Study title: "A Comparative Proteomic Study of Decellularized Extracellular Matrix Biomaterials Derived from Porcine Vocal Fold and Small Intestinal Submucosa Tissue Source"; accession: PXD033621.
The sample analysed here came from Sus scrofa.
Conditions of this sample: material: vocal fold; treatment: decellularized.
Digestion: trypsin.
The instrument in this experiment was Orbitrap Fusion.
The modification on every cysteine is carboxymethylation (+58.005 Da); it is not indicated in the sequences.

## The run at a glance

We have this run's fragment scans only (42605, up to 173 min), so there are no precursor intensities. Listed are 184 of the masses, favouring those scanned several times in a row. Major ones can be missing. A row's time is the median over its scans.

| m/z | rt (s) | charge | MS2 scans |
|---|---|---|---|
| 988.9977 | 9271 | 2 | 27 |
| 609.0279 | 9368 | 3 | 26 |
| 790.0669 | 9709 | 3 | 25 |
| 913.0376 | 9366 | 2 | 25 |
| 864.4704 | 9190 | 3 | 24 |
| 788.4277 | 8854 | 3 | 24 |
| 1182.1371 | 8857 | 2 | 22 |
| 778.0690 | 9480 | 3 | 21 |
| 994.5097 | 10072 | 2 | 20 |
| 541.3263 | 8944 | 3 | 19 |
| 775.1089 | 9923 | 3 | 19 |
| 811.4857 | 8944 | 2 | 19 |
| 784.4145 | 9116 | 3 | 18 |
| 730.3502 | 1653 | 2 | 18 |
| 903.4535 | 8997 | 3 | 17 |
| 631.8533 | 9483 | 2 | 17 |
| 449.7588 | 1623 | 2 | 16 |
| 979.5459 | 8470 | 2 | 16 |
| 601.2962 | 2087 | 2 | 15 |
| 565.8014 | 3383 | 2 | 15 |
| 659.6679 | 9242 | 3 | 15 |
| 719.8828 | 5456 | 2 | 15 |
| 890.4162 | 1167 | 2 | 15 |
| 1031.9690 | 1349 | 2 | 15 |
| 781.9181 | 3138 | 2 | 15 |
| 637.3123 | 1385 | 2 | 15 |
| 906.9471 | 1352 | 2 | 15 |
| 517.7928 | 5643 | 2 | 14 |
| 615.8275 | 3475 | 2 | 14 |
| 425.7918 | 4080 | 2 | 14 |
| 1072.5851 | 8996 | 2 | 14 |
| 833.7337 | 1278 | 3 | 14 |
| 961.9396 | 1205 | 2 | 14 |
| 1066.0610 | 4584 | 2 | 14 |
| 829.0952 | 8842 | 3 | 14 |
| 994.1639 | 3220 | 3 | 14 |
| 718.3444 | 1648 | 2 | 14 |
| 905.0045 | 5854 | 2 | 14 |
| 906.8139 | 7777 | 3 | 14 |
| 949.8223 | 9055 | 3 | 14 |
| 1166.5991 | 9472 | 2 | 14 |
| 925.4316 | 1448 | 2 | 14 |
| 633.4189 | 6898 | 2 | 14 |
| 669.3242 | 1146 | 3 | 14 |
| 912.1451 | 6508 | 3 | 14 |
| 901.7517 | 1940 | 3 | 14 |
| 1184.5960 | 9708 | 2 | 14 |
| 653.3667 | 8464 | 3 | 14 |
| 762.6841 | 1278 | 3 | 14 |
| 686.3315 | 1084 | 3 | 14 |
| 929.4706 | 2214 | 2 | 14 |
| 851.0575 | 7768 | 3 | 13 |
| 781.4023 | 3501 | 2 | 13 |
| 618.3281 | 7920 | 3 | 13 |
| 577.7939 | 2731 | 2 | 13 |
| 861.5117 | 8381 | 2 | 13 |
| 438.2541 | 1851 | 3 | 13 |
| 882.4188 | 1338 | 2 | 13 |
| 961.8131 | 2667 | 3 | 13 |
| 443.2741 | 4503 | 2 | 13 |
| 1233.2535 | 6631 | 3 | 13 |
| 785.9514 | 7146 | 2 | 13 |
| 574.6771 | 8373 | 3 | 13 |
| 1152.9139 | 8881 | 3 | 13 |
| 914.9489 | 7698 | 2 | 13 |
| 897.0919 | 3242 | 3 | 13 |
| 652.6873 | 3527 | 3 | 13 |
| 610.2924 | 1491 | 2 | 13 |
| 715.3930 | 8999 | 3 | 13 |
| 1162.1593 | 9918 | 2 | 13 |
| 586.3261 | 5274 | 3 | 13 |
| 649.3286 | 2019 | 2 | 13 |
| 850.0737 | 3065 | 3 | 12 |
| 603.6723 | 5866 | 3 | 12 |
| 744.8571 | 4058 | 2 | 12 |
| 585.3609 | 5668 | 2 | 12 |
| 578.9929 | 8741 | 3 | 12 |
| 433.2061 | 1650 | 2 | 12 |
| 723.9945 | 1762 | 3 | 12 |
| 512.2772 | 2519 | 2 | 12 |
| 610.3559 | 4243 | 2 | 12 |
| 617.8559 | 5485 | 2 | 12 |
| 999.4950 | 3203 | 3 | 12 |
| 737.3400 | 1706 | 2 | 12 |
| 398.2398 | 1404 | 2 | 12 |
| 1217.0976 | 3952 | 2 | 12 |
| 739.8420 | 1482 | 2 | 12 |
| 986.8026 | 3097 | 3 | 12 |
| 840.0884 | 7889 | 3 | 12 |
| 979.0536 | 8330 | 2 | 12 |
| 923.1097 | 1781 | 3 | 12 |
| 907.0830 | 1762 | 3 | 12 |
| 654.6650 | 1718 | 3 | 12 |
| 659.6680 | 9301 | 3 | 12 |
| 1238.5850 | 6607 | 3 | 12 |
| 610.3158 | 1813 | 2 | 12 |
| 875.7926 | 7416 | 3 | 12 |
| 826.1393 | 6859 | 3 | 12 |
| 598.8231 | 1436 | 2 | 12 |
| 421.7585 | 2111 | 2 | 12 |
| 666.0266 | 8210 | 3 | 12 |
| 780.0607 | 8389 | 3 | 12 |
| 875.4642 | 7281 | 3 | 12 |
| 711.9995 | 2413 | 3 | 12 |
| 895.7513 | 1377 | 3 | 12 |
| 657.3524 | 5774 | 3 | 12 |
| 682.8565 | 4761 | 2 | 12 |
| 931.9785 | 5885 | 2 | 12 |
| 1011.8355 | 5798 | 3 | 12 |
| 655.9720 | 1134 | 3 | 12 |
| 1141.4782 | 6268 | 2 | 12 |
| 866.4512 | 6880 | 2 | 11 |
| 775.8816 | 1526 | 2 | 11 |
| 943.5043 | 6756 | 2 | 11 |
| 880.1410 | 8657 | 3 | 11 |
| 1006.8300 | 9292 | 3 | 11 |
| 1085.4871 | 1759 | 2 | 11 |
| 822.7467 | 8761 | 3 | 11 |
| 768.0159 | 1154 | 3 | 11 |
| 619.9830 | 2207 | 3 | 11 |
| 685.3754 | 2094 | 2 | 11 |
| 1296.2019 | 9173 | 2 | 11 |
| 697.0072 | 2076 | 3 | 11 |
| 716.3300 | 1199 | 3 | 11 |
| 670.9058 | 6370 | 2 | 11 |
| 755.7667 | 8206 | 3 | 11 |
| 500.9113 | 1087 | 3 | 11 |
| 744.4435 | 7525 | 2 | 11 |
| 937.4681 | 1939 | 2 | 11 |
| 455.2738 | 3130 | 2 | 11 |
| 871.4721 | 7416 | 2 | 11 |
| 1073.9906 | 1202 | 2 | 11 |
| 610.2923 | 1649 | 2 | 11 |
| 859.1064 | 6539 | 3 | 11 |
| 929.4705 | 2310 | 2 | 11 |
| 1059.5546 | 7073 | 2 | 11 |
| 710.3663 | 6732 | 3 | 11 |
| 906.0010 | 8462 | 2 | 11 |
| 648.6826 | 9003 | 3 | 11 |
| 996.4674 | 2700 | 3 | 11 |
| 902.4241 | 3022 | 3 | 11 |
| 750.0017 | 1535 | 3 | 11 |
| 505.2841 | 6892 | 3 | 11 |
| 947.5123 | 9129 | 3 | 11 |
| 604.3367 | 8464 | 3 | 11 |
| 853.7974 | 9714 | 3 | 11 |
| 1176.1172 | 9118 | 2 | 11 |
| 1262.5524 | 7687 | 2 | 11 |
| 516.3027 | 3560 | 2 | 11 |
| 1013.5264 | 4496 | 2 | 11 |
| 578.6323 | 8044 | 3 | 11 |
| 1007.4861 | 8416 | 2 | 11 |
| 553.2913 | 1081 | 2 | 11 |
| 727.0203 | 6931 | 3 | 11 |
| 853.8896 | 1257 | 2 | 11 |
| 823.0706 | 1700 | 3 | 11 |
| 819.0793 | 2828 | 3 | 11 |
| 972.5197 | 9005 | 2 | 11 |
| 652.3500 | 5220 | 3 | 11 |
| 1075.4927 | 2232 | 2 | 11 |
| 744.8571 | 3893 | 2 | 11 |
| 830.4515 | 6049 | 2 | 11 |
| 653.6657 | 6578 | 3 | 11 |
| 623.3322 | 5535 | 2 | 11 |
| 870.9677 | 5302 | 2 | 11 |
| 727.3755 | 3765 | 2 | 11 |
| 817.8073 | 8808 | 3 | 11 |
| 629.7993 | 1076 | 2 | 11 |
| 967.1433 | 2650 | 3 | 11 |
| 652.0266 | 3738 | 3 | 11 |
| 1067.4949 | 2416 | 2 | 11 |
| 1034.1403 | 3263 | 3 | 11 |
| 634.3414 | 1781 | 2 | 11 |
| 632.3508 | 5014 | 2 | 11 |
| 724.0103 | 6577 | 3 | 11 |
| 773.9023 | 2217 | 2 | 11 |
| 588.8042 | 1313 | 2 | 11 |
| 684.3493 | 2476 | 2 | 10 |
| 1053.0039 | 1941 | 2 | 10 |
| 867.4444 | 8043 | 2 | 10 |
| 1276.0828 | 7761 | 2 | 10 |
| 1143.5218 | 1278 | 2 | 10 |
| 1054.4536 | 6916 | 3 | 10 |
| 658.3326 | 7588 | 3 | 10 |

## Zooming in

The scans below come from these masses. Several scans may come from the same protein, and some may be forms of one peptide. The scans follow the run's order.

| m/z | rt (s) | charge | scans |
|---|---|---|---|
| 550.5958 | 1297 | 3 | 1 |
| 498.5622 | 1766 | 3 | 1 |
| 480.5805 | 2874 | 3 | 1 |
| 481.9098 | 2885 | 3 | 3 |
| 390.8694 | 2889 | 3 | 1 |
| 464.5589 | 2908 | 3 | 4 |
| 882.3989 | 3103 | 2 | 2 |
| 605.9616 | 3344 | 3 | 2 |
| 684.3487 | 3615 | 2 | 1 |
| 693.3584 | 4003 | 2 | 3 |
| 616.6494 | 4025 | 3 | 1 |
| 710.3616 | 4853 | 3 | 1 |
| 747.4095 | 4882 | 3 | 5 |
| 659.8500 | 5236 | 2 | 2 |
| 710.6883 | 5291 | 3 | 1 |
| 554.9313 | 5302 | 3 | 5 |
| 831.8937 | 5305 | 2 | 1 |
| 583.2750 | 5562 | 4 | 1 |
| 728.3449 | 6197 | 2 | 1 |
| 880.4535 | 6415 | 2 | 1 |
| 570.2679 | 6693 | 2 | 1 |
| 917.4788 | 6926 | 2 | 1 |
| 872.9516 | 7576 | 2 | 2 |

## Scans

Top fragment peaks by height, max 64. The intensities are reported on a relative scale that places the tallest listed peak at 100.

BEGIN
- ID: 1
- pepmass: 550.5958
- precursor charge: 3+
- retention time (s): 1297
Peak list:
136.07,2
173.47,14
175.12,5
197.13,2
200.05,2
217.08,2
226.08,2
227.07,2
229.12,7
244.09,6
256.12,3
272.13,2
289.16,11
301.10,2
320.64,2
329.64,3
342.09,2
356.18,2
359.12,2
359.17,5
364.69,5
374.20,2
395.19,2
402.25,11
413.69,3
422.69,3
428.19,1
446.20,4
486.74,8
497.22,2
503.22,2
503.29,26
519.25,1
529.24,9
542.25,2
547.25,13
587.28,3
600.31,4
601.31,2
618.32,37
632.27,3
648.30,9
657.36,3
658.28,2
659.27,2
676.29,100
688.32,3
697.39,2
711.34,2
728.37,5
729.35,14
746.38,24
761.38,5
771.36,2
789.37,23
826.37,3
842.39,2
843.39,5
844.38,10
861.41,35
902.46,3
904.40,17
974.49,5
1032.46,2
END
Putative IDs:
#1 RSDSTEIDQDTINR	99%
Source protein: Collagen alpha-2(VI) chain (A0A480W6C8)
Annotation:
- y1, 175.12
- y2, 289.16
- y3, 402.25
- y4, 503.29
- y5, 618.32
- y6, 746.38
- y7, 861.41
- y8, 974.49
- b3, 359.17
- b4, 446.20
- b5, 547.25
- b6, 676.29
- b7, 789.37
- b7^2, 395.19
- b8, 904.40
- b9, 1032.46
- y2-NH3, 272.13
- y5-H2O, 600.31
- y6-H2O, 728.37
- y6-NH3, 729.35
- y6-H2O^2, 364.69
- y7-H2O, 843.39
- y7-NH3, 844.38
- y7-NH3^2, 422.69
- b4-H2O, 428.19
- b5-H2O, 529.24
- b6-H2O, 658.28
- b6-H2O^2, 329.64
- b7-H2O, 771.36
- a5, 519.25
- a6, 648.30
- a7, 761.38
- int. DT, 217.08
- int. ID, 229.12
- int. DQ, 244.09
- int. DQD, 359.12

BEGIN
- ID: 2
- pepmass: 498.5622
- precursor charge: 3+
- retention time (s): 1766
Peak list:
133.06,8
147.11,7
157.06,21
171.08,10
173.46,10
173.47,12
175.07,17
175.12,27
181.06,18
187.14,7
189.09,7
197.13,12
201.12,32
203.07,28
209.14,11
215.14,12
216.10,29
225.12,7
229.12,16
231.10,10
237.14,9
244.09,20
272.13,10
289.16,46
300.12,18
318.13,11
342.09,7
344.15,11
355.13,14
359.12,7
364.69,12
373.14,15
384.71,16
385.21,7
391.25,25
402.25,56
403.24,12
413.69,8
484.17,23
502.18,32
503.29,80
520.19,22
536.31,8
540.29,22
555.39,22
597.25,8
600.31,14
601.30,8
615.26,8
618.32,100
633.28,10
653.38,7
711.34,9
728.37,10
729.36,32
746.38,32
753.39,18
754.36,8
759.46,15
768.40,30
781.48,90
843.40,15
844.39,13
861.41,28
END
Against scan 1, this peptide measures about 156.10 Da lighter. The peaks in common include scan 1's y1, y2, y3, y4, y5, y6 and y7. Shifted by that mass: scan 1's b3 to 203.07 (b2 here), b6 to 520.19 (b5 here), b7 to 633.28 (b6 here).
Putative IDs:
#1 SDSTEIDQDTINR	99%
Source protein: Collagen alpha-2(VI) chain (A0A480W6C8)
Annotation:
- y1, 175.12
- y2, 289.16
- y3, 402.25
- y4, 503.29
- y5, 618.32
- y6, 746.38
- y7, 861.41
- b2, 203.07
- b5, 520.19
- b6, 633.28
- y2-NH3, 272.13
- y5-H2O, 600.31
- y6-H2O, 728.37
- y6-NH3, 729.36
- y6-H2O^2, 364.69
- y7-H2O, 843.40
- y7-NH3, 844.39
- b4-H2O, 373.14
- b5-H2O, 502.18
- b6-H2O, 615.26
- a2, 175.07
- int. ST-H2O, 171.08
- int. TI-CO, 187.14
- int. ST, 189.09
- int. TI-H2O, 197.13
- int. ID-CO, 201.12
- int. TI, 215.14
- int. DQ-CO, 216.10
- int. ID, 229.12
- int. TE, 231.10
- int. DQ, 244.09
- int. STE-H2O, 300.12
- int. STE, 318.13
- int. DQD, 359.12

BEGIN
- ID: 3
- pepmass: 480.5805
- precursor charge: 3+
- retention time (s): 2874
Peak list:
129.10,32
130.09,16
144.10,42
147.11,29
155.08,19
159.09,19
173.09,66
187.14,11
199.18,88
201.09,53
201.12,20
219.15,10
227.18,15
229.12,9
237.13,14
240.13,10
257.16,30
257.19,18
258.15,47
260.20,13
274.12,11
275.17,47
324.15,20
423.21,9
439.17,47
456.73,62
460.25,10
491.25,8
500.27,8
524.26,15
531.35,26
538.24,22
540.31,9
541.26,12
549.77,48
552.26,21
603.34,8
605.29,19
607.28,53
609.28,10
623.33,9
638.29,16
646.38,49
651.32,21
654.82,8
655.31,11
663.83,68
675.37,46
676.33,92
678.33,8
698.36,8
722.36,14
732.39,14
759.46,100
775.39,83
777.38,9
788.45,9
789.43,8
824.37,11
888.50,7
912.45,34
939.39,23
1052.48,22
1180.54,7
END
Putative IDs:
#1 ILDWHVANTDQK	99%
Source protein: Transaldolase (TALDO1, Q29593)
Annotation:
- y1, 147.11
- y2, 275.17
- y4, 491.25
- y5, 605.29
- y6, 676.33
- y7, 775.39
- y8, 912.45
- y8^2, 456.73
- y9^2, 549.77
- y10^2, 607.28
- y11^2, 663.83
- b2, 227.18
- y1-H2O, 129.10
- y1-NH3, 130.09
- y2-H2O, 257.16
- y2-NH3, 258.15
- y9-NH3^2, 541.26
- y11-H2O^2, 654.82
- y11-NH3^2, 655.31
- a2, 199.18
- int. LD-CO, 201.12
- int. LD, 229.12
- int. HV, 237.13
- int. WH, 324.15
- int. WHV, 423.21
- int. DWH, 439.17
- int. DWHV, 538.24
- int. LDWH, 552.26
- imm W, 159.09

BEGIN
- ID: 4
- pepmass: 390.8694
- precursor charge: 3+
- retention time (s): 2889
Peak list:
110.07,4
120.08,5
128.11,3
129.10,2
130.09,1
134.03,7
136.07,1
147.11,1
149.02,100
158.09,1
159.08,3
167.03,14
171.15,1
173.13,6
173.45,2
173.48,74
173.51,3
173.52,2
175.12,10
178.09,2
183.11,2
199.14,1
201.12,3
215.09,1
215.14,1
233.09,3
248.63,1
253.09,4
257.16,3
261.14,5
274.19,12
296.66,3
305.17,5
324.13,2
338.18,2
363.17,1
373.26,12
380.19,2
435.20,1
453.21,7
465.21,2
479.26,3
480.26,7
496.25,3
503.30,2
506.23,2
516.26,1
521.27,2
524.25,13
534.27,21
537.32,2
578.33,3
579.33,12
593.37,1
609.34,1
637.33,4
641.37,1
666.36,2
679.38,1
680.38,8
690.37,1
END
Putative IDs:
#1 SLHDALCVVR	99%
Source protein: T-complex protein 1 subunit alpha (A0A8D1D132)
Annotation:
- y1, 175.12
- y2, 274.19
- y3, 373.26
- y4, 534.27
- b2, 201.12
- b3, 338.18
- b4, 453.21
- b5, 524.25
- b6, 637.33
- y1-NH3, 158.09
- y2-NH3, 257.16
- y4-H2O, 516.26
- b2-H2O, 183.11
- b4-H2O, 435.20
- b5-H2O, 506.23
- a2, 173.13
- a5, 496.25
- int. HDA, 324.13
- imm H, 110.07

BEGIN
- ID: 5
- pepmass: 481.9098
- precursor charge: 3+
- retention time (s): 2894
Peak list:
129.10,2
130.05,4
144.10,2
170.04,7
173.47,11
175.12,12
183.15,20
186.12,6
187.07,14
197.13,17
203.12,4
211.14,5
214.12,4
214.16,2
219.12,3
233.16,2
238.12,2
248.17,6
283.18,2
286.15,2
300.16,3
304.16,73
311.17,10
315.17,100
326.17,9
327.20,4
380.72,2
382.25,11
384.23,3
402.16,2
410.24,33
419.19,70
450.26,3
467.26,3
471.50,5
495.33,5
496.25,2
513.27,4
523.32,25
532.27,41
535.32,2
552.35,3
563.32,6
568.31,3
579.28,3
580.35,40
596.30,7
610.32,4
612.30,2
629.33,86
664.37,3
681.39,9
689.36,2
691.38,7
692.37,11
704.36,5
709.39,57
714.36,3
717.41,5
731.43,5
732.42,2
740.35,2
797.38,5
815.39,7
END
Putative IDs:
#1 [Acetyl]-IM[Oxidation]NVIGEPIDER	90%
Source protein: ATP synthase subunit beta (ATP5F1B, K7GLT8)
Annotation:
- y1, 175.12
- y2, 304.16
- y3, 419.19
- y4, 532.27
- y5^2, 315.17
- b7, 815.39
- y2-H2O, 286.15
- y3-NH3, 402.16
- y6-H2O, 740.35
- b5-NH3, 612.30
- int. PI-CO, 183.15
- int. NV-CO, 186.12
- int. GE, 187.07
- int. PI, 211.14
- int. NV, 214.12
- int. IGE, 300.16
- int. PID, 326.17
- int. NVI, 327.20
- int. NVIG, 384.23

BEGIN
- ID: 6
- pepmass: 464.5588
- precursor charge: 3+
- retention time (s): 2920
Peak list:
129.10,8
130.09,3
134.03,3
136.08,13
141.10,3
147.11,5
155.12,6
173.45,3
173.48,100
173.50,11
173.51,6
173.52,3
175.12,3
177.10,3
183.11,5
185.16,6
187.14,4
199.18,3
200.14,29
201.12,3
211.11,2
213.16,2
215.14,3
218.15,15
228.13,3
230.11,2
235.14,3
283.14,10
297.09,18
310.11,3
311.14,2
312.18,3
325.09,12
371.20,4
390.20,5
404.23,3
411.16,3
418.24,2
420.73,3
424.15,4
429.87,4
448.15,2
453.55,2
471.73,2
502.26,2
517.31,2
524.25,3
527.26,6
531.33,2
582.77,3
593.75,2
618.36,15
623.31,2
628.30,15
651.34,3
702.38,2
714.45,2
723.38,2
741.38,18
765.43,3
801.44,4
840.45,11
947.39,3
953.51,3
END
Putative IDs:
#1 NICYVITHGDAK	99%
Source protein: HUMMLC2B (HUMMLC2B, A1XQT5)
Annotation:
- y1, 147.11
- y2, 218.15
- y4, 390.20
- y5, 527.26
- y6, 628.30
- y7, 741.38
- y7^2, 371.20
- y8, 840.45
- y8^2, 420.73
- y9^2, 502.26
- y10^2, 582.77
- b2, 228.13
- y1-H2O, 129.10
- y1-NH3, 130.09
- y2-NH3, 201.12
- y7-H2O, 723.38
- b2-NH3, 211.11
- a2, 200.14
- int. HGD, 310.11
- int. THGD, 411.16
- int. CYV, 424.15
- imm Y, 136.08
Likely co-fragmented peptide: YFSLAATR (2+), giving y1 175.12, b2 311.14, y4 418.24, y5 531.33, y6 618.36, y7 765.43

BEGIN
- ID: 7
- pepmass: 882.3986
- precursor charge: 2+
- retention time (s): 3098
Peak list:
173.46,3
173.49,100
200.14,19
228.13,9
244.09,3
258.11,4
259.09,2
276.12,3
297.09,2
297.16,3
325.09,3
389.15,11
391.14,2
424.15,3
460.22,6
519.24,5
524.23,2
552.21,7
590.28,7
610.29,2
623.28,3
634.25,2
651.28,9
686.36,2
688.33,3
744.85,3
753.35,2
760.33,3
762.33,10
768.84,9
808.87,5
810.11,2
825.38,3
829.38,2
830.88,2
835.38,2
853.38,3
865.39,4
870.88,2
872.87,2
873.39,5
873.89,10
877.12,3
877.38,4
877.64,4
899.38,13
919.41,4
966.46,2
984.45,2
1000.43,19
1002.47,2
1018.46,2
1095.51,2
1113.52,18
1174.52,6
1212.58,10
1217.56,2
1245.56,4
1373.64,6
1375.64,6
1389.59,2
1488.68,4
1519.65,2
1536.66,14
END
Relative to scan 6, this peptide measures about 372.13 Da heavier. Shared peaks include scan 6's b2. Shifted by that mass: that scan's y1 to 519.24 (y4 here), y2 to 590.28 (y5 here), y4 to 762.33 (y7 here), y5 to 899.38 (y8 here), y6 to 1000.43 (y9 here).
Putative IDs:
#1 NICYVITHGDAKDQE	99%
Source protein: HUMMLC2B (HUMMLC2B, A1XQT5)
Annotation:
- y2, 276.12
- y3, 391.14
- y4, 519.24
- y5, 590.28
- y7, 762.33
- y8, 899.38
- y9, 1000.43
- y10, 1113.52
- y11, 1212.58
- y12, 1375.64
- y12^2, 688.33
- y13, 1536.66
- y13^2, 768.84
- y14^2, 825.38
- b2, 228.13
- b3, 389.15
- b4, 552.21
- b5, 651.28
- b8, 1002.47
- b10, 1174.52
- b11, 1245.56
- b11^2, 623.28
- b12, 1373.64
- b13, 1488.68
- b13^2, 744.85
- b14^2, 808.87
- y2-H2O, 258.11
- y2-NH3, 259.09
- y10-H2O, 1095.51
- y13-NH3, 1519.65
- y13-NH3^2, 760.33
- b5-NH3, 634.25
- a2, 200.14
- a11, 1217.56
- parent-H2O^2, 873.39
- parent-NH3^2, 873.89
- int. DQ, 244.09
- int. CY-CO, 297.09
- int. CY, 325.09
- int. CYV, 424.15

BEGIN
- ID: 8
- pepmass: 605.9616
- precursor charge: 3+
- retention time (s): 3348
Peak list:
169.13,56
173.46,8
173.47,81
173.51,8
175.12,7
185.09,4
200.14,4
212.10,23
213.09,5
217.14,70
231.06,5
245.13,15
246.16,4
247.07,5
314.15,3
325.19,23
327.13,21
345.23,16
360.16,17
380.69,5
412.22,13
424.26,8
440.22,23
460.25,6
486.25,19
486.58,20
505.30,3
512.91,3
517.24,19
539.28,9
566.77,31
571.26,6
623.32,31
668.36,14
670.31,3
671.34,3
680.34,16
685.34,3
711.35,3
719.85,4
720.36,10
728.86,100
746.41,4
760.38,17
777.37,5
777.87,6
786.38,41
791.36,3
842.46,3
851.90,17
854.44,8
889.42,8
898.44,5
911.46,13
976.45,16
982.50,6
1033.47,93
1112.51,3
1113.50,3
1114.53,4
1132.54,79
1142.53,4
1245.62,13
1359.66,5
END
Putative IDs:
#1 IMDPNIVGSEHYDVAR	99%
Source protein: ATP synthase subunit beta (ATP5F1B, K7GLT8)
Annotation:
- y1, 175.12
- y2, 246.16
- y3, 345.23
- y4, 460.25
- y5, 623.32
- y6, 760.38
- y6^2, 380.69
- y7, 889.42
- y8, 976.45
- y9, 1033.47
- y9^2, 517.24
- y10, 1132.54
- y10^2, 566.77
- y11, 1245.62
- y12, 1359.66
- y12^2, 680.34
- y13^2, 728.86
- y13^3, 486.25
- y14^2, 786.38
- y15^2, 851.90
- b2, 245.13
- b3, 360.16
- b5, 571.26
- y10-H2O, 1114.53
- y12-H2O^2, 671.34
- y13-H2O^2, 719.85
- y13-NH3^2, 720.36
- y14-H2O^2, 777.37
- y14-NH3^2, 777.87
- a2, 217.14
- int. DP-CO, 185.09
- int. PN, 212.10
- int. DP, 213.09
- int. MD, 247.07
- int. PNI, 325.19
- int. DPN, 327.13
- int. PNIV, 424.26
- int. DPNI, 440.22
- y13^3 isotope, 486.58

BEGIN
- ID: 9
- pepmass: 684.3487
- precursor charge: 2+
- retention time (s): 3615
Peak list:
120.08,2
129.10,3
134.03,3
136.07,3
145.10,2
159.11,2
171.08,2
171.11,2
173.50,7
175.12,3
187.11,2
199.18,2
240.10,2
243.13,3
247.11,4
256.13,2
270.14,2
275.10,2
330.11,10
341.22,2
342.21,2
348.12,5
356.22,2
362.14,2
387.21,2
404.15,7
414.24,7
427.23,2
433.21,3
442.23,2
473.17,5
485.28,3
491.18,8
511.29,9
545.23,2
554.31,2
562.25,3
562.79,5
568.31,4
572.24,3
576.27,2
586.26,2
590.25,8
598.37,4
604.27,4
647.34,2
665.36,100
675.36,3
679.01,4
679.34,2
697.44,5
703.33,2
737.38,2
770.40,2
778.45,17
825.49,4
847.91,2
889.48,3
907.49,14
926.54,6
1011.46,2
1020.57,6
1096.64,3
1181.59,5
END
Putative IDs:
#1 VSCLEIPGPP[Oxidation]GPK	65%
#2 VSCLEIPGPPGP[Oxidation]K	10%
Localization is not certain.
Source protein: Collagen alpha-2(VI) chain (A0A480W6C8), if the peptide is right
Annotation for the first candidate:
- y4, 414.24
- y5, 511.29
- y6, 568.31
- y7, 665.36
- y8, 778.45
- y9, 907.49
- y10, 1020.57
- y11, 1181.59
- b2, 187.11
- b3, 348.12
- b5, 590.25
- b6, 703.33
- y1-H2O, 129.10
- y9-H2O, 889.48
- b3-H2O, 330.11
- b5-H2O, 572.24
- a2, 159.11
- a5, 562.25
- int. P[Oxidation]G, 171.08
- int. LE, 243.13
- int. CL-CO, 247.11
- int. CL, 275.10
- int. LEI, 356.22
- int. SCL, 362.14
- int. CLE, 404.15
- int. SCLE, 491.18

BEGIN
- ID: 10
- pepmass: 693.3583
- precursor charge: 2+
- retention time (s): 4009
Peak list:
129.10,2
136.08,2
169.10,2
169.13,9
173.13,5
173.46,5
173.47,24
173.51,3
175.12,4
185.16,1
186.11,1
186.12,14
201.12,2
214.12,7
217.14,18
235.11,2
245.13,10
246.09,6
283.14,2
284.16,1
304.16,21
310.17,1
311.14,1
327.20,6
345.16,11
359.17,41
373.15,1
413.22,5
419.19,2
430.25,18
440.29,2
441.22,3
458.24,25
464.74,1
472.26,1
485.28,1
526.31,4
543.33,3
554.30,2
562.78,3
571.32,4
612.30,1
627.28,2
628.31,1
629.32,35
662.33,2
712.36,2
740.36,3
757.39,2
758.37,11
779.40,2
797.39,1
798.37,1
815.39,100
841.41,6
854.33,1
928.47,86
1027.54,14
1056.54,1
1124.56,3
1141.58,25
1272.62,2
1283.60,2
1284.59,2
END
Against scan 5, this peptide measures about 58.01 Da lighter. Shared peaks include scan 5's y1, y2 and y3. Shifted by that mass: that scan's b7 to 757.39.
Putative IDs:
#1 IMNVIGEPIDER	99%
Source protein: ATP synthase subunit beta (ATP5F1B, K7GLT8)
Annotation:
- y1, 175.12
- y2, 304.16
- y3, 419.19
- y5, 629.32
- y6, 758.37
- y7, 815.39
- y8, 928.47
- y8^2, 464.74
- y9, 1027.54
- y10, 1141.58
- y11, 1272.62
- b2, 245.13
- b3, 359.17
- b4, 458.24
- b5, 571.32
- b7, 757.39
- y5-NH3, 612.30
- y10-NH3, 1124.56
- y10-NH3^2, 562.78
- b4-NH3, 441.22
- b5-NH3, 554.30
- b7-NH3, 740.36
- a2, 217.14
- a4, 430.25
- a5, 543.33
- int. NV-CO, 186.12
- int. NV, 214.12
- int. MN, 246.09
- int. NVI, 327.20
- int. MNV, 345.16

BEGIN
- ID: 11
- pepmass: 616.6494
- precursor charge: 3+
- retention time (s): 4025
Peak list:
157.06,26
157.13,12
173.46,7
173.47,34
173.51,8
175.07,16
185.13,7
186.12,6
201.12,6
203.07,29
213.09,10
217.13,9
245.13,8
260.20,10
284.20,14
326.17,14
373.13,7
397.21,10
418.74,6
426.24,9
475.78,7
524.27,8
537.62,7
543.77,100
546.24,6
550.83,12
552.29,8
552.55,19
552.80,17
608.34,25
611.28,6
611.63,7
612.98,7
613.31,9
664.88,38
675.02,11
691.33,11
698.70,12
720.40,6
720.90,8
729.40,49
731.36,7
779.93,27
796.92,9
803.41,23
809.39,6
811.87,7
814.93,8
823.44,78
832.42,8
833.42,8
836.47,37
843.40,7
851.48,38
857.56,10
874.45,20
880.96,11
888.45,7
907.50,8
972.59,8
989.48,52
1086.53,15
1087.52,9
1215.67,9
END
Compared with scan 2, this peptide measures about 354.26 Da heavier. Recurring here: scan 2's b2. Shifted by that mass: that scan's y4 to 857.56 (y7 here), y5 to 972.59 (y8 here), y7 to 1215.67 (y10 here).
Putative IDs:
#1 SDSTEIDQDTINRIIK	99%
Source protein: Collagen alpha-2(VI) chain (A0A480W6C8)
Annotation:
- y2, 260.20
- y7, 857.56
- y8, 972.59
- y9^2, 550.83
- y10, 1215.67
- y10^2, 608.34
- y11^2, 664.88
- y12^2, 729.40
- y13^2, 779.93
- y14^2, 823.44
- y15^2, 880.96
- b2, 203.07
- y12-H2O^2, 720.40
- y14-NH3^2, 814.93
- b4-H2O, 373.13
- a2, 175.07
- y12-H2O^2 isotope, 720.90
Likely co-fragmented peptide: DPIAPPGPPFPK (2+), giving b2 213.09, b3 326.17, b4 397.21, y8 836.47, y9 907.50

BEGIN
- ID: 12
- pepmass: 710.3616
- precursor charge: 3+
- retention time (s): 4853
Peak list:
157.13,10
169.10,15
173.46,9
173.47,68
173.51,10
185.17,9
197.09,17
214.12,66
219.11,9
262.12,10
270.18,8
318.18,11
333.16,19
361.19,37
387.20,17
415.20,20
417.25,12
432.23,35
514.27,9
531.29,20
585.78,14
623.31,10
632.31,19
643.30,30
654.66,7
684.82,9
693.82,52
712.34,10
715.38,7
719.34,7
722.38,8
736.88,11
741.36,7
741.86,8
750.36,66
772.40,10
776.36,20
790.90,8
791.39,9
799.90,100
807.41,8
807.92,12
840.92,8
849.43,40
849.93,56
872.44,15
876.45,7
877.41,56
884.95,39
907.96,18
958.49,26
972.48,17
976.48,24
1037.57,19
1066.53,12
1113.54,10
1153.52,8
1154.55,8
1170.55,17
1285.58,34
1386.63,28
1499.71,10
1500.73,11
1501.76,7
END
Putative IDs:
#1 VNFAVVITDGHVTGSPCGGIK	99%
Source protein: Collagen alpha-2(VI) chain (A0A480W6C8)
Annotation:
- y6, 632.31
- y7, 719.34
- y8, 776.36
- y9, 877.41
- y10, 976.48
- y11, 1113.54
- y12, 1170.55
- y12^2, 585.78
- y13, 1285.58
- y13^2, 643.30
- y14, 1386.63
- y14^2, 693.82
- y15, 1499.71
- y15^2, 750.36
- y16^2, 799.90
- y17^2, 849.43
- y18^2, 884.95
- y19^2, 958.49
- b2, 214.12
- b3, 361.19
- b4, 432.23
- b5, 531.29
- y12-NH3, 1153.52
- y14-H2O^2, 684.82
- y15-H2O^2, 741.36
- y16-H2O^2, 790.90
- y17-NH3^2, 840.92
- b2-NH3, 197.09
- b4-NH3, 415.20
- b5-NH3, 514.27
- int. FA, 219.11
- int. NF, 262.12
- int. AVV, 270.18
- int. FAV, 318.18
- int. NFA, 333.16
- int. FAVV, 417.25
- y15-H2O^2 isotope, 741.86
- y16-H2O^2 isotope, 791.39
- y17^2 isotope, 849.93

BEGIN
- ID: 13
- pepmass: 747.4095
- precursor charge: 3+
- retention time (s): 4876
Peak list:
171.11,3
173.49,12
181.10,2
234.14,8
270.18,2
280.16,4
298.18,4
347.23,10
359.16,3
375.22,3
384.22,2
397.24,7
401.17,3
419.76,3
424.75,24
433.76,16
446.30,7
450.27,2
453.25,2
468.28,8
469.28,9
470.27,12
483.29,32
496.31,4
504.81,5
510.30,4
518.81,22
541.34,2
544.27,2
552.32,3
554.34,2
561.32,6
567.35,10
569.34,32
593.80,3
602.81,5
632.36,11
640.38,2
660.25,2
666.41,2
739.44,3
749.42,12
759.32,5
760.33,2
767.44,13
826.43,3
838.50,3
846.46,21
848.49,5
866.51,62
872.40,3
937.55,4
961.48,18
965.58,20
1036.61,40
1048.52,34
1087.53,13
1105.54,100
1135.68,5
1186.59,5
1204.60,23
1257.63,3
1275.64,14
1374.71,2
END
Putative IDs:
#1 KQNVVPTVVAVGSDVDADVLSK	99%
Source protein: Collagen alpha-2(VI) chain (A0A480W6C8)
Annotation:
- y2, 234.14
- y3, 347.23
- y4, 446.30
- y5, 561.32
- y6, 632.36
- y8, 846.46
- y9, 961.48
- y10, 1048.52
- y11, 1105.54
- y12, 1204.60
- y12^2, 602.81
- y13, 1275.64
- y14, 1374.71
- b4, 470.27
- b5, 569.34
- b7, 767.44
- b7^2, 384.22
- b8, 866.51
- b8^2, 433.76
- b9, 965.58
- b9^2, 483.29
- b10, 1036.61
- b10^2, 518.81
- b11, 1135.68
- b13^2, 640.38
- y11-H2O, 1087.53
- y11-H2O^2, 544.27
- y12-H2O, 1186.59
- y12-H2O^2, 593.80
- y13-H2O, 1257.63
- b4-NH3, 453.25
- b5-NH3, 552.32
- b7-H2O, 749.42
- b7-H2O^2, 375.22
- b8-H2O^2, 424.75
- b10-NH3^2, 510.30
- a7, 739.44
- int. VA, 171.11
- int. VVA, 270.18
- int. VPT-H2O, 280.16
- int. VPT, 298.18
- int. VGSD, 359.16
- int. VVPT, 397.24
- int. DVDA, 401.17
- int. PTVVA, 468.28
- int. PTVVAV, 567.35

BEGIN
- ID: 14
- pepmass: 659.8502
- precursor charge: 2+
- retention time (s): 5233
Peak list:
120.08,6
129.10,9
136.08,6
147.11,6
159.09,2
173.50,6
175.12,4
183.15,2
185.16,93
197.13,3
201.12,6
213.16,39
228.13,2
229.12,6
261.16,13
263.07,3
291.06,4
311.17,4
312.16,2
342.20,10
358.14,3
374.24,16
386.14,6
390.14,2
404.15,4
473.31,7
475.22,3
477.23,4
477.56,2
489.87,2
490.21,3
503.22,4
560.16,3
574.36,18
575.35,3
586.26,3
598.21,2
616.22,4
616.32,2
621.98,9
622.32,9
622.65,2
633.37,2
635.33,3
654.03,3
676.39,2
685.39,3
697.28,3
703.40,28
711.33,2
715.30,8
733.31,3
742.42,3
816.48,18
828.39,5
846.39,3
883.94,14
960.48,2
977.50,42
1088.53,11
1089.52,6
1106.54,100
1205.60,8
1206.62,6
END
Putative IDs:
#1 LVECLETVLNK	99%
Source protein: a variant or close relative of AP-2 complex subunit alpha (A0A8D1FZE0)
Annotation:
- y1, 147.11
- y2, 261.16
- y3, 374.24
- y4, 473.31
- y5, 574.36
- y6, 703.40
- y7, 816.48
- y8, 977.50
- y9, 1106.54
- y10, 1205.60
- b2, 213.16
- b3, 342.20
- b4, 503.22
- b7, 846.39
- y1-H2O, 129.10
- y6-H2O, 685.39
- y8-NH3, 960.48
- y9-H2O, 1088.53
- y9-NH3, 1089.52
- a2, 185.16
- a4, 475.22
- int. TV, 201.12
- int. LN, 228.13
- int. VE, 229.12
- int. EC-CO, 263.07
- int. EC, 291.06
- int. ECL-H2O, 386.14
- int. ECL, 404.15

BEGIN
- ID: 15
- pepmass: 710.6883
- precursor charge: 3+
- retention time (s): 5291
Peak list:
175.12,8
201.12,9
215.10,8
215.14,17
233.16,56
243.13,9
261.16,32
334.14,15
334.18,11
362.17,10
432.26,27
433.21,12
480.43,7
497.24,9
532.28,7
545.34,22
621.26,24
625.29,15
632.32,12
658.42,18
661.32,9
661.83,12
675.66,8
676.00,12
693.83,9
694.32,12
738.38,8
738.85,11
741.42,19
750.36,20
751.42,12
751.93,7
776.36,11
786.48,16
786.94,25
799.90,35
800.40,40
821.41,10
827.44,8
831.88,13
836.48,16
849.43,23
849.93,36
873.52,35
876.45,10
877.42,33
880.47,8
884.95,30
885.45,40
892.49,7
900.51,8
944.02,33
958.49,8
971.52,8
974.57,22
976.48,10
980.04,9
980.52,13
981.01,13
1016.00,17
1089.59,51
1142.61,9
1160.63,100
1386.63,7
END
Relative to scan 12, this peptide measures about 0.98 Da heavier. Shared peaks include that scan's y10, y14, y14^2, y15^2, y16^2, y17^2, y18^2 and y19^2. Shifted by that mass: that scan's b2 to 215.10, b3 to 362.17, b4 to 433.21, b5 to 532.28.
Putative IDs:
#1 VN[Deamidated]FAVVITDGHVTGSPCGGIK	99%
Source protein: Collagen alpha-2(VI) chain (A0A480W6C8)
Annotation:
- y6, 632.32
- y8, 776.36
- y9, 877.42
- y10, 976.48
- y14, 1386.63
- y14^2, 693.83
- y15^2, 750.36
- y16^2, 799.90
- y17^2, 849.43
- y18^2, 884.95
- y19^2, 958.49
- y20^2, 1016.00
- b2, 215.10
- b3, 362.17
- b4, 433.21
- b5, 532.28
- y18-NH3^2, 876.45
- a3, 334.18
- int. N[Deamidated]FA, 334.14
- y16^2 isotope, 800.40
- y17^2 isotope, 849.93
- y18^2 isotope, 885.45

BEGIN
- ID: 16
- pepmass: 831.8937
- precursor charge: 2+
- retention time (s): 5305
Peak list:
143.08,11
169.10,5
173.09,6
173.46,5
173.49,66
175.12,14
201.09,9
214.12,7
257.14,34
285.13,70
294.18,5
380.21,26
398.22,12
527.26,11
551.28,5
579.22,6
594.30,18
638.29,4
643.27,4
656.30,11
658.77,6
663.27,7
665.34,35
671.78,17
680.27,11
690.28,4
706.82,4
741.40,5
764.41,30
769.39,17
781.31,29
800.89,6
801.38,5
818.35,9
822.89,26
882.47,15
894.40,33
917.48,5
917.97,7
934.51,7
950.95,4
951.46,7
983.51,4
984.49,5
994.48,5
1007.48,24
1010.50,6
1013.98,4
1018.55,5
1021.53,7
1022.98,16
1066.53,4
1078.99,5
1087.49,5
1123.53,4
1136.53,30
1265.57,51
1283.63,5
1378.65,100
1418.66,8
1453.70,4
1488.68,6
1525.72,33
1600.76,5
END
Putative IDs:
#1 HFLEELLTTQCDR	99%
Source protein: HUMMLC2B (HUMMLC2B, A1XQT5)
Annotation:
- y1, 175.12
- y4, 579.22
- y5, 680.27
- y6, 781.31
- y7, 894.40
- y8, 1007.48
- y9, 1136.53
- y10, 1265.57
- y11, 1378.65
- y12, 1525.72
- b2, 285.13
- b3, 398.22
- b4, 527.26
- b5, 656.30
- b6, 769.39
- b7, 882.47
- b8, 983.51
- b3-H2O, 380.21
- b5-H2O, 638.29
- a2, 257.14
- a6, 741.40
- parent-H2O^2, 822.89

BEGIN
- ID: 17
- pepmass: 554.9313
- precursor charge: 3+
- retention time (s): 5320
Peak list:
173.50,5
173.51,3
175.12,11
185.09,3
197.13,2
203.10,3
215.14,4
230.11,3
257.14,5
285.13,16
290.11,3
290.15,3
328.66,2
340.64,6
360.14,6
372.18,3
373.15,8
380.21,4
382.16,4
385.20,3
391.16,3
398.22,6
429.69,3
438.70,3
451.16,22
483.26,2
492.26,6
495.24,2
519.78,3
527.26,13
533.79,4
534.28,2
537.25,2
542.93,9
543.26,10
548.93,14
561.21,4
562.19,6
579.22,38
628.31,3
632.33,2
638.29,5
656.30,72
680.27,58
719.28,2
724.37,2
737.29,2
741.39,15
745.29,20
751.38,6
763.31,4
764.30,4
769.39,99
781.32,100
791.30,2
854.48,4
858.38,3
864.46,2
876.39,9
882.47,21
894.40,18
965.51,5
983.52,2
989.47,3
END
Same neutral mass as scan 16, at another charge and at about the same time. Recurring here: that scan's b6, b7, b8, y1, y4, y5, y6 and y7.
Putative IDs:
#1 HFLEELLTTQCDR	99%
Source protein: HUMMLC2B (HUMMLC2B, A1XQT5)
Annotation:
- y1, 175.12
- y2, 290.15
- y3, 451.16
- y4, 579.22
- y4^2, 290.11
- y5, 680.27
- y5^2, 340.64
- y6, 781.32
- y6^2, 391.16
- y7, 894.40
- b2, 285.13
- b3, 398.22
- b4, 527.26
- b5, 656.30
- b5^2, 328.66
- b6, 769.39
- b6^2, 385.20
- b7, 882.47
- b8, 983.52
- b8^2, 492.26
- y4-H2O, 561.21
- y4-NH3, 562.19
- y6-H2O, 763.31
- y6-H2O^2, 382.16
- y7-H2O, 876.39
- y7-H2O^2, 438.70
- y8-H2O, 989.47
- y8-H2O^2, 495.24
- b3-H2O, 380.21
- b5-H2O, 638.29
- b6-H2O, 751.38
- b7-H2O, 864.46
- b8-H2O, 965.51
- b8-H2O^2, 483.26
- b9-H2O^2, 533.79
- a2, 257.14
- a5, 628.31
- a6, 741.39
- a7, 854.48
- parent-H2O^3, 548.93
- int. TT-H2O, 185.09
- int. LT-H2O, 197.13
- int. TT, 203.10
- int. LT, 215.14
- int. TQ, 230.11
- int. LEE, 372.18

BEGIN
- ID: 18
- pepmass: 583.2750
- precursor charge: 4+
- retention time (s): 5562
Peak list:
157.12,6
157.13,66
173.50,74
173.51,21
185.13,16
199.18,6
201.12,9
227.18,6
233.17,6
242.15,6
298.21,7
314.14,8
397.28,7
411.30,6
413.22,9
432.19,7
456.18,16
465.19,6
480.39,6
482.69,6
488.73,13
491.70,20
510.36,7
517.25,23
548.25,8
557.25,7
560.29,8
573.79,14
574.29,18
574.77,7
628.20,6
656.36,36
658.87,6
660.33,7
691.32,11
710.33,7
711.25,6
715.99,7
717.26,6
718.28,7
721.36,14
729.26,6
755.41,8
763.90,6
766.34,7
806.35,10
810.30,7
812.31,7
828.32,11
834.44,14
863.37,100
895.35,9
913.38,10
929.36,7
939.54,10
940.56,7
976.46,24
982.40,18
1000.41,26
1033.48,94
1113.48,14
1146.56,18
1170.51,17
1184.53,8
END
Putative IDs:
#1 ALCN[Deamidated]HDVTVTAIGIGDMFHEK	90%
Source protein: Collagen alpha-2(VI) chain (A0A480W6C8)
Annotation:
- y3, 413.22
- y4, 560.29
- y5, 691.32
- y6, 806.35
- y7, 863.37
- y7^2, 432.19
- y8, 976.46
- y8^2, 488.73
- y9, 1033.48
- y9^2, 517.25
- y10, 1146.56
- y10^2, 573.79
- y19^3, 715.99
- b2, 185.13
- b8, 913.38
- b10, 1113.48
- b10^2, 557.25
- b11, 1184.53
- b8-H2O, 895.35
- b10-H2O^2, 548.25
- a2, 157.13
- int. VT, 201.12
- int. AIG, 242.15
- y10^2 isotope, 574.29

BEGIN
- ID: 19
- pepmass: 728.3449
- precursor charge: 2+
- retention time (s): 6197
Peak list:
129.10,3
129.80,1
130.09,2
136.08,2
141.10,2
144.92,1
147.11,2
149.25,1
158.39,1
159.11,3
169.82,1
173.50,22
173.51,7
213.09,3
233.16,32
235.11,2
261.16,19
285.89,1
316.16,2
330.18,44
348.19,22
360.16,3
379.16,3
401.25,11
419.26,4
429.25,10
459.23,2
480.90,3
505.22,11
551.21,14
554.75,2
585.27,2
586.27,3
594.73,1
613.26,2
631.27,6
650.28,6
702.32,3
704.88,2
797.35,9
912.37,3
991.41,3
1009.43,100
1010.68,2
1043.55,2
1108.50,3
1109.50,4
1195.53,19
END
Putative IDs:
#1 LFSVPDFVGDACK	99%
Source protein: Major vault protein (MVP, A0A4X1TW99)
Annotation:
- y1, 147.11
- y3, 379.16
- y5, 551.21
- y6, 650.28
- y7, 797.35
- y8, 912.37
- y9, 1009.43
- y9^2, 505.22
- y10, 1108.50
- y10^2, 554.75
- y11, 1195.53
- b2, 261.16
- b3, 348.19
- y1-H2O, 129.10
- y1-NH3, 130.09
- y9-H2O, 991.41
- b3-H2O, 330.18
- b4-H2O, 429.25
- a2, 233.16
- int. PD, 213.09
- int. FS, 235.11
- int. PDF, 360.16
- int. VPDF, 459.23
- int. PDFVGD, 631.27
- y10 isotope, 1109.50

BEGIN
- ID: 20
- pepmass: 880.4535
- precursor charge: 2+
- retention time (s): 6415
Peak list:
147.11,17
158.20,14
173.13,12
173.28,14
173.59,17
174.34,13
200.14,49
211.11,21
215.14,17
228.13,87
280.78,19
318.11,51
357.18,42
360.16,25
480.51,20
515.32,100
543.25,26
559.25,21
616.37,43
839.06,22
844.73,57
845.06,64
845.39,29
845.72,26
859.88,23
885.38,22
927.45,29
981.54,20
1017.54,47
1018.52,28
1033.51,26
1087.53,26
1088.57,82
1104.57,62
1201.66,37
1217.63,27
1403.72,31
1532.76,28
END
Putative IDs:
#1 NLEW[Oxidation]IAGGTWTPSALK	75%
Source protein: Collagen alpha-2(VI) chain (A0A480W6C8), if the peptide is right
Annotation:
- y1, 147.11
- y5, 515.32
- y6, 616.37
- y10, 1017.54
- y11, 1088.57
- y12, 1201.66
- y13, 1403.72
- y14, 1532.76
- b2, 228.13
- b3, 357.18
- b4, 559.25
- b2-NH3, 211.11
- a2, 200.14

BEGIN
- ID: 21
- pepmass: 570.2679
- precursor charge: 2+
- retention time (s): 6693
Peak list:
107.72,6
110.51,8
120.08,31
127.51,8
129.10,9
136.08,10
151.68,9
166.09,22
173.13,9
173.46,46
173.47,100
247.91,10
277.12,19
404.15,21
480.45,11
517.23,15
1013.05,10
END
Putative IDs:
#1 LCELLSEQF	90%
Source protein: AP-2 complex subunit alpha (A0A8D1FZE0)
Annotation:
- y1, 166.09
- b3, 404.15
- b4, 517.23
- y2-NH3, 277.12
- imm F, 120.08

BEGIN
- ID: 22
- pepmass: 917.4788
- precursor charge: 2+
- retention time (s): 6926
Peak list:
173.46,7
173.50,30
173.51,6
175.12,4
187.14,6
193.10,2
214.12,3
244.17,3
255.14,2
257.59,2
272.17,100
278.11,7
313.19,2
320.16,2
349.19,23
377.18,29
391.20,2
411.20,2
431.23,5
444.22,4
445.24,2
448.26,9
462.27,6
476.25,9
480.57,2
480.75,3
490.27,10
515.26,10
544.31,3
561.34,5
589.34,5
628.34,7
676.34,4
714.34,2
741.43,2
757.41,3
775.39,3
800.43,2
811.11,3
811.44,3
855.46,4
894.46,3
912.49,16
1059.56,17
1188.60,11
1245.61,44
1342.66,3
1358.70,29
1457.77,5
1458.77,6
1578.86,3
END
Putative IDs:
#1 VGGYVLGEFGNLIAGDPR	99%
Source protein: AP-2 complex subunit alpha (A0A8D1FZE0)
Annotation:
- y1, 175.12
- y2, 272.17
- y4, 444.22
- y5, 515.26
- y6, 628.34
- y7, 741.43
- y8, 855.46
- y9, 912.49
- y10, 1059.56
- y11, 1188.60
- y12, 1245.61
- y13, 1358.70
- y14, 1457.77
- b3, 214.12
- b4, 377.18
- b5, 476.25
- b6, 589.34
- b8, 775.39
- y2-NH3, 255.14
- a4, 349.19
- a5, 448.26
- a6, 561.34
- int. GGY, 278.11
- int. GYV, 320.16
- y14 isotope, 1458.77

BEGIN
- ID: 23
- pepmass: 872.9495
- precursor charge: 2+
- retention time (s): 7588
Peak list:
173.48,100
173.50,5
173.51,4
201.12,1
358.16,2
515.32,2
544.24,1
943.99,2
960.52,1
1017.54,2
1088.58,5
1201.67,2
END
Putative IDs:
#1 N[Deamidated]LEWIAGGTWTPSALK	85%
Source protein: Collagen alpha-2(VI) chain (A0A480W6C8)
Annotation:
- y5, 515.32
- y9, 960.52
- y10, 1017.54
- y11, 1088.58
- y12, 1201.67
- b3, 358.16
- b4, 544.24
- a2, 201.12

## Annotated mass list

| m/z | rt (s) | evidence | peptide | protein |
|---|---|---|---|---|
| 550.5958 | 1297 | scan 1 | RSDSTEIDQDTINR | Collagen alpha-2(VI) chain (A0A480W6C8) |
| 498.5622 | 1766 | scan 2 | SDSTEIDQDTINR | Collagen alpha-2(VI) chain (A0A480W6C8) |
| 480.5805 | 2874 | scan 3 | ILDWHVANTDQK | TALDO1 |
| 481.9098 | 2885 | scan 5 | [Acetyl]-IM[Oxidation]NVIGEPIDER | ATP5F1B |
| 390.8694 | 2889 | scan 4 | SLHDALCVVR | T-complex protein 1 subunit alpha (A0A8D1D132) |
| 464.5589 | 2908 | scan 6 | NICYVITHGDAK | HUMMLC2B |
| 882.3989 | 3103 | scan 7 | NICYVITHGDAKDQE | HUMMLC2B |
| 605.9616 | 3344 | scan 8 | IMDPNIVGSEHYDVAR | ATP5F1B |
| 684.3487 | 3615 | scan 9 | VSCLEIPGPP[Oxidation]GPK (uncertain) | Collagen alpha-2(VI) chain (A0A480W6C8), if the peptide is right |
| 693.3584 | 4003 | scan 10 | IMNVIGEPIDER | ATP5F1B |
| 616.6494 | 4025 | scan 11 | SDSTEIDQDTINRIIK | Collagen alpha-2(VI) chain (A0A480W6C8) |
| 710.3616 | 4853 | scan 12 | VNFAVVITDGHVTGSPCGGIK | Collagen alpha-2(VI) chain (A0A480W6C8) |
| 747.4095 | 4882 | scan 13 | KQNVVPTVVAVGSDVDADVLSK | Collagen alpha-2(VI) chain (A0A480W6C8) |
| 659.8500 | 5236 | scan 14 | LVECLETVLNK | a variant or close relative of AP-2 complex subunit alpha (A0A8D1FZE0) |
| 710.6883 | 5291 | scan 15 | VN[Deamidated]FAVVITDGHVTGSPCGGIK | Collagen alpha-2(VI) chain (A0A480W6C8) |
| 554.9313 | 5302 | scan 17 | HFLEELLTTQCDR | HUMMLC2B |
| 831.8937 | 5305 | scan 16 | HFLEELLTTQCDR | HUMMLC2B |
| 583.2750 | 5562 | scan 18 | ALCN[Deamidated]HDVTVTAIGIGDMFHEK | Collagen alpha-2(VI) chain (A0A480W6C8) |
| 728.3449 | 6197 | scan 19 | LFSVPDFVGDACK | MVP |
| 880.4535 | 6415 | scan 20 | NLEW[Oxidation]IAGGTWTPSALK (uncertain) | Collagen alpha-2(VI) chain (A0A480W6C8), if the peptide is right |
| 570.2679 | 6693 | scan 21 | LCELLSEQF | AP-2 complex subunit alpha (A0A8D1FZE0) |
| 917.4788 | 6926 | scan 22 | VGGYVLGEFGNLIAGDPR | AP-2 complex subunit alpha (A0A8D1FZE0) |
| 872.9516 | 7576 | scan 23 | N[Deamidated]LEWIAGGTWTPSALK | Collagen alpha-2(VI) chain (A0A480W6C8) |

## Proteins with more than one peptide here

- Scans 1, 2, 11, 12, 13, 15, 18 and 23: 7 peptides of Collagen alpha-2(VI) chain (A0A480W6C8). These scans cover residues 162-182, 228-244, 701-716, 754-774 and 974-995 of its 1027 residues. Scans 9 and 20 may belong here too.
- Scans 5, 8 and 10: 2 peptides of ATP synthase subunit beta (ATP5F1B, K7GLT8). These scans cover residues 186-197 and 449-464 of its 570 residues.
- Scans 6, 7, 16 and 17: 3 peptides of HUMMLC2B (HUMMLC2B, A1XQT5). These scans cover residues 118-130 and 155-169 of its 169 residues.
- Scans 14, 21 and 22: 3 peptides of AP-2 complex subunit alpha (A0A8D1FZE0) or of its close relatives.